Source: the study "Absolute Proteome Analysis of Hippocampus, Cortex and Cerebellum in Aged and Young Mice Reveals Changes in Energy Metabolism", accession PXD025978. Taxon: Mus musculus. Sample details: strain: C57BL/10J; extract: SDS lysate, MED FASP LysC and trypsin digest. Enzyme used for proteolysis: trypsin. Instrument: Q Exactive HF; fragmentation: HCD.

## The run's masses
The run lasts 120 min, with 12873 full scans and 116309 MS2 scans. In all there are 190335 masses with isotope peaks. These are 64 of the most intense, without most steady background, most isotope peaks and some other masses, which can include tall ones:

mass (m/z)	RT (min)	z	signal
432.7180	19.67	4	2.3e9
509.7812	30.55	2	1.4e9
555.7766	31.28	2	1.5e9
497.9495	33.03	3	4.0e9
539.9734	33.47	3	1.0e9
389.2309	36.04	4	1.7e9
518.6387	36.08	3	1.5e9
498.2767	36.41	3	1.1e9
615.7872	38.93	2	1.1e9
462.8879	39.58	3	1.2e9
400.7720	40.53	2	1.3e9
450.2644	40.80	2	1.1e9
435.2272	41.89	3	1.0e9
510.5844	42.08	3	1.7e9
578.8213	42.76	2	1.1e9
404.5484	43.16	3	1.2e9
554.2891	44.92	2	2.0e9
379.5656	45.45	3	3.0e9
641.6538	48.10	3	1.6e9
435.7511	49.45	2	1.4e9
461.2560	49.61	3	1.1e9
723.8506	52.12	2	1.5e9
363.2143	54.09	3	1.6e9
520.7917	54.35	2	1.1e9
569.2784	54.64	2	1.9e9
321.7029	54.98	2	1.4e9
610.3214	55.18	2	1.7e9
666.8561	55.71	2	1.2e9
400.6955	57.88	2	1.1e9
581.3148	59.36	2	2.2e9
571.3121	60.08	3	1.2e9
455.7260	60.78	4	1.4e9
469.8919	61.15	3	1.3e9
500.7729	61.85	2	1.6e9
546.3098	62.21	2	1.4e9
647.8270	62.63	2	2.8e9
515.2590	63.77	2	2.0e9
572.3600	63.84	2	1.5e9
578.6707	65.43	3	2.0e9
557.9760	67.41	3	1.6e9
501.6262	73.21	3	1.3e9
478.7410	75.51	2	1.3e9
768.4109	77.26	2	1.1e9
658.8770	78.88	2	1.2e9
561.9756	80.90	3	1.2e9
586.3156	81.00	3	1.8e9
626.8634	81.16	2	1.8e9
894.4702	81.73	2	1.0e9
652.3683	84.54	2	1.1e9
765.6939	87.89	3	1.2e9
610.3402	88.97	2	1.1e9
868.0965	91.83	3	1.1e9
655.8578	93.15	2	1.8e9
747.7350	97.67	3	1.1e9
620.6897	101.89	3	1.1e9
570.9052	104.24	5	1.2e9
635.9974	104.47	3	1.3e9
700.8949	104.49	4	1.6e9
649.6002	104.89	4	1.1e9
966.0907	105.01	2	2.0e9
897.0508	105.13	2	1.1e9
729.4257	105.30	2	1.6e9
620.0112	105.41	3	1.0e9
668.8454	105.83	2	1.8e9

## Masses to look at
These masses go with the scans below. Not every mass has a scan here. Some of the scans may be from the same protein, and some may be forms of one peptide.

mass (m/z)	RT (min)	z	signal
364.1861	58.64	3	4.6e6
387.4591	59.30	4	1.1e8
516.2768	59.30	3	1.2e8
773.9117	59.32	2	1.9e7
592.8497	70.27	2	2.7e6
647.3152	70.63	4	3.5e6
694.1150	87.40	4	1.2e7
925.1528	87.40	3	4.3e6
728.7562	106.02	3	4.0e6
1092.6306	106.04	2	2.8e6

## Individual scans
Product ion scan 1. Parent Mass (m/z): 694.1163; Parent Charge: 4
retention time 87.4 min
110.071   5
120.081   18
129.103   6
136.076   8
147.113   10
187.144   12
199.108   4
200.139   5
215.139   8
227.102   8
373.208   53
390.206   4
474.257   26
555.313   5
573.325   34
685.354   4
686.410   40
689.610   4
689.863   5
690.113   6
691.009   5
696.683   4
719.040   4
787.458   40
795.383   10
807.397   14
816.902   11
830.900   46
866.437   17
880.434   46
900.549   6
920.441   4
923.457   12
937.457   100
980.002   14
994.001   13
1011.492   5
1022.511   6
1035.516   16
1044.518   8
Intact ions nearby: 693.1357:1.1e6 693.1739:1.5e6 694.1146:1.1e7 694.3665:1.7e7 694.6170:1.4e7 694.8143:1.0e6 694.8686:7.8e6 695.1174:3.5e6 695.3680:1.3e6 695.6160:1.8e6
Peak identities:
120.081	F immonium
129.103	y1-H2O
136.076	Y immonium
147.113	y1
187.144	a2
199.108	internal TP
215.139	b2
227.102	internal PE
373.208	y3
474.257	y4
555.313	y5-H2O
573.325	y5
686.410	y6
689.610	p-H2O++++
689.863	p-NH3++++
690.113	p-NH3++++ 13C
696.683	b19+++
787.458	y7
795.383	b14++
807.397	b7
830.900	b15++
880.434	b16++
900.549	y8
937.457	b17++
994.001	b18++
1011.492	b9
1035.516	b19-H2O++
1044.518	b19++
Putative peptide: TIRSEGYFGMYRGAAVNLTLVTPEK, 99%

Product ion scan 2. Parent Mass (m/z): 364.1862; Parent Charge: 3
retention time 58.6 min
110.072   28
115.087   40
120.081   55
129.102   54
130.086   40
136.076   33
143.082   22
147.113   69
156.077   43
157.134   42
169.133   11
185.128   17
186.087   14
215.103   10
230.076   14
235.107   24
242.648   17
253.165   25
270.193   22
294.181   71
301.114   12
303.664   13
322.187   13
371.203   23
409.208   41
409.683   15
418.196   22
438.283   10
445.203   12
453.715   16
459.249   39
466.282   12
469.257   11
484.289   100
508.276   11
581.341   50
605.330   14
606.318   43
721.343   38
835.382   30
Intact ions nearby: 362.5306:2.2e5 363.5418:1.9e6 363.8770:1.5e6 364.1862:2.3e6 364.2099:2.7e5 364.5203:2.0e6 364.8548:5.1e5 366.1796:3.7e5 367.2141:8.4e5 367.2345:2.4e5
Peak identities:
110.072	H immonium
120.081	F immonium
156.077	y1
157.134	a2
185.128	b2
301.114	internal AND
303.664	y4++
409.683	y6-NH3++
418.196	y6++
445.203	y7-NH3++
453.715	y7++
459.249	y3
606.318	y4
721.343	y5
835.382	y6
Putative peptide: LAANDFFRH, 99%

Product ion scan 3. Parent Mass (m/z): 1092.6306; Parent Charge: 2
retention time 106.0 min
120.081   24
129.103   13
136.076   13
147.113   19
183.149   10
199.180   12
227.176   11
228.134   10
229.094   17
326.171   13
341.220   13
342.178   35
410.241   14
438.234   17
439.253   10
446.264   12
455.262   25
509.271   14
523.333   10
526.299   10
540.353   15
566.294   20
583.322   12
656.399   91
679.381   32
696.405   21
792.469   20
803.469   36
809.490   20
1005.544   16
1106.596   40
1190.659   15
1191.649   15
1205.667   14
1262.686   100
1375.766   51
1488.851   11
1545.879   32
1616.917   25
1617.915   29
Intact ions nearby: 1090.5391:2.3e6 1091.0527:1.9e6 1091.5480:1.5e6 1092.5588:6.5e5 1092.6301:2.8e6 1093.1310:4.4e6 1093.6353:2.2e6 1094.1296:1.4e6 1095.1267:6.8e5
Peak identities:
120.081	F immonium
129.103	y1-H2O
147.113	y1
199.180	a2
227.176	b2
228.134	internal IN
229.094	internal NGG
326.171	internal PID
341.220	b3
342.178	internal INGG
438.234	b5-NH3
439.253	internal PIDL
446.264	y4
455.262	b5
656.399	y6
679.381	b8-NH3
696.405	b8
792.469	b9-NH3
803.469	y7
809.490	b9
1005.544	y9
1106.596	y10
1205.667	y11
1262.686	y12
1375.766	y13
1488.851	y14
1545.879	y15
1616.917	y16
1617.915	y16 13C
Putative peptide: LINGGIAGLIGVTCVFPIDLAK, 99%

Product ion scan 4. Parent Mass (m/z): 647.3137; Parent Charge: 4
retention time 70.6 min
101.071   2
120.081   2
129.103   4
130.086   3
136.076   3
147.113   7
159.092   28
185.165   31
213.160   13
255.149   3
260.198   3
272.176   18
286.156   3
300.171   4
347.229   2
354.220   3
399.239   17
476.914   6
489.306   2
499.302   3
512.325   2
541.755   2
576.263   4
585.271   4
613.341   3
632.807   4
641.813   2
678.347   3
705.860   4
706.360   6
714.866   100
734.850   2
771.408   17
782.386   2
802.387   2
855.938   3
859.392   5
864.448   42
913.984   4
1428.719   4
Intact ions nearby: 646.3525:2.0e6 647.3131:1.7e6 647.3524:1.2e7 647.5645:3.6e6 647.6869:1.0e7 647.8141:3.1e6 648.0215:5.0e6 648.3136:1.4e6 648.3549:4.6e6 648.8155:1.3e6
Peak identities:
101.071	Q immonium
129.103	y1-H2O
130.086	y1-NH3
136.076	Y immonium
147.113	y1
260.198	y2
354.220	b3-NH3
499.302	b4
613.341	b5
678.347	y6
859.392	y15++
Putative peptide: TRLQNQQN(deam)GQRMYASMSDCLIK, 75%; alternatively something unlisted, 25%

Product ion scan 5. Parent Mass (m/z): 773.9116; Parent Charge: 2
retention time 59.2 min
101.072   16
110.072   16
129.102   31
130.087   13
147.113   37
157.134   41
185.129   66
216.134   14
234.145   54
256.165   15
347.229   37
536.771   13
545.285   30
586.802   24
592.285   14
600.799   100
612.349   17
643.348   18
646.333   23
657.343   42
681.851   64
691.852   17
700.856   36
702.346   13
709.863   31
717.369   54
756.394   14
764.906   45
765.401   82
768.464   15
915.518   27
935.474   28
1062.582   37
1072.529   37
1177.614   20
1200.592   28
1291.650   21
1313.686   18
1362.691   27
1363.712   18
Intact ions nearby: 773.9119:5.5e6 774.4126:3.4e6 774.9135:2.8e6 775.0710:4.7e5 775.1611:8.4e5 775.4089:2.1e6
Against scan 2, the neutral mass is about 456.27 Da heavier. The peaks in common include that scan's b2. Moved by the same mass: scan 2's y1 to 612.349 (y5 here), y3 to 915.518 (y7 here), y4 to 1062.582 (y8 here), y5 to 1177.614 (y9 here), y6 to 1291.650 (y10 here).
Peak identities:
101.072	Q immonium
110.072	H immonium
129.102	y1-H2O
130.087	y1-NH3
147.113	y1
157.134	a2
185.129	b2
216.134	y2-H2O
234.145	y2
256.165	b3
347.229	y3
536.771	b9++
592.285	b10-NH3++
600.799	b10++
612.349	y5
646.333	y10++
657.343	b11++
681.851	y11++
691.852	b12-H2O++
700.856	b12++
717.369	y12++
764.906	p-H2O++
765.401	p-NH3++
915.518	y7
935.474	b8
1062.582	y8
1072.529	b9
1177.614	y9
1200.592	b10
1291.650	y10
1313.686	b11
1362.691	y11
Putative peptide: LAANDFFRHQLSK, 98%

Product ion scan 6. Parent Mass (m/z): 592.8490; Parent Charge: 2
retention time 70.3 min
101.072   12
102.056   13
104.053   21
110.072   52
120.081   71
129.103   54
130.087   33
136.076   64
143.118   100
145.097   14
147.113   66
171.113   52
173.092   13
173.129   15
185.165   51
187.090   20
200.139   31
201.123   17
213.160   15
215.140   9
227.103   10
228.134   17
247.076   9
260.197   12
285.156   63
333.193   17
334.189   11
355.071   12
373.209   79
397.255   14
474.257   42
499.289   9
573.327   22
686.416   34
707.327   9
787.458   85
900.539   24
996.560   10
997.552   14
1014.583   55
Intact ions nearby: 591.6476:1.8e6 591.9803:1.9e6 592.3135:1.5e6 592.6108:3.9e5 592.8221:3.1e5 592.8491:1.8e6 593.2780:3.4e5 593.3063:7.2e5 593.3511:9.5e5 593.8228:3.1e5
Compared with scan 1, this peptide measures about 1588.75 Da lighter. Recurring here: that scan's y1, y3, y4, y5, y6, y7 and y8.
Peak identities:
102.056	E immonium
129.103	y1-H2O
130.087	y1-NH3
143.118	a2
147.113	y1
171.113	b2
173.129	internal VT-CO
185.165	internal LV-CO
200.139	internal NL-CO
201.123	internal VT
213.160	internal LV
215.140	internal LT
227.103	internal PE
228.134	internal NL
285.156	b3
373.209	y3
474.257	y4
499.289	b5
573.327	y5
686.416	y6
787.458	y7
900.539	y8
997.552	y9-NH3
1014.583	y9
Putative peptide: AVNLTLVTPEK, 99%

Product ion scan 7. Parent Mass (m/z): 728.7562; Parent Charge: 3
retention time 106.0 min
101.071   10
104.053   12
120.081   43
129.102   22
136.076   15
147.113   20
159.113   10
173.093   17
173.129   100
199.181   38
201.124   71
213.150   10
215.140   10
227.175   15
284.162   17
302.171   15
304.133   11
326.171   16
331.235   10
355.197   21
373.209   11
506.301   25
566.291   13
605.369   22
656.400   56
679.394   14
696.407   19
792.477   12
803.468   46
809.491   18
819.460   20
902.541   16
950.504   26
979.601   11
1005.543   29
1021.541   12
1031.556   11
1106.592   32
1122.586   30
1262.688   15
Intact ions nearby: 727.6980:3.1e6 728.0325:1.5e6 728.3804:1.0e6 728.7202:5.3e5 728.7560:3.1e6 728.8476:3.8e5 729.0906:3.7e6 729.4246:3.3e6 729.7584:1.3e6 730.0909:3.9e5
Same neutral mass as scan 3, at another charge and at about the same time. Recurring here: that scan's b8, b9, y1, y6, y7, y9, y10 and y12.
Peak identities:
120.081	F immonium
129.102	y1-H2O
147.113	y1
199.181	a2
201.124	y2-NH3
227.175	b2
304.133	internal VTC
326.171	internal PID
331.235	y3
656.400	y6
696.407	b8
803.468	y7
809.491	b9
902.541	y8
979.601	b11
1005.543	y9
1106.592	y10
1262.688	y12
Putative peptide: LINGGIAGLIGVTCVFPIDLAK, 99%

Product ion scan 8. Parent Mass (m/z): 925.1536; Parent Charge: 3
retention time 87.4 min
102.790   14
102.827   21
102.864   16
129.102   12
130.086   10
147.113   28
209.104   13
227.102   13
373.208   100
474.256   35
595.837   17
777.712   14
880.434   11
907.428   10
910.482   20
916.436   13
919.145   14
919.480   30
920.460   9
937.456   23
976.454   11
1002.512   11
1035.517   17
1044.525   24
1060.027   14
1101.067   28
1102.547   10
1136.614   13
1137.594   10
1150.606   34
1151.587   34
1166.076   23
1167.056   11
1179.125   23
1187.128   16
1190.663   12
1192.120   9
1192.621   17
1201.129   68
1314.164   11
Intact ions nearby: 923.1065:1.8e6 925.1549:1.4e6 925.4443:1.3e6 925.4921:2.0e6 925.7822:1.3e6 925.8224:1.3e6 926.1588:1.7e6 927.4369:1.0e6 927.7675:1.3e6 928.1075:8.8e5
Same neutral mass as scan 1, in a different charge state and at about the same time. Recurring here: that scan's b16++, b17++, b19++, y1, y3 and y4.
Peak identities:
129.102	y1-H2O
130.086	y1-NH3
147.113	y1
227.102	internal PE
373.208	y3
474.256	y4
880.434	b16++
910.482	y17++
919.145	p-H2O+++
919.480	p-NH3+++
937.456	b17++
1035.517	b19-H2O++
1044.525	b19++
1101.067	b20++
1150.606	b21++
1192.120	b22-H2O++
1192.621	b22-NH3++
1201.129	b22++
1314.164	b24++
Putative peptide: TIRSEGYFGMYRGAAVNLTLVTPEK, 90%

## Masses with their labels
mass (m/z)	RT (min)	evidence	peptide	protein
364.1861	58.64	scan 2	LAANDFFRH	Slc25a22
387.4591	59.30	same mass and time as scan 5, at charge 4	LAANDFFRHQLSK	Slc25a22
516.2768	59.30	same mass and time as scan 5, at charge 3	LAANDFFRHQLSK	Slc25a22
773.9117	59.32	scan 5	LAANDFFRHQLSK	Slc25a22
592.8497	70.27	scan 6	AVNLTLVTPEK	Slc25a22 (or a close relative)
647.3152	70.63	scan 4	TRLQNQQN(deam)GQRMYASMSDCLIK (uncertain)	Slc25a22, if the peptide is right
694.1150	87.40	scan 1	TIRSEGYFGMYRGAAVNLTLVTPEK	Slc25a22
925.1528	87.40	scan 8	TIRSEGYFGMYRGAAVNLTLVTPEK	Slc25a22
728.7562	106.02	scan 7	LINGGIAGLIGVTCVFPIDLAK	Slc25a22
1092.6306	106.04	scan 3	LINGGIAGLIGVTCVFPIDLAK	Slc25a22

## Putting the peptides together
- Scans 1, 2, 3, 5, 6, 7 and 8: 5 peptides of Mitochondrial glutamate carrier 1 (Slc25a22, Q9D6M3). These scans cover residues 12-33, 56-80 and 84-96 of its 323 residues. 1 of the peptides could also come from a close relative. Scan 4 may belong here too.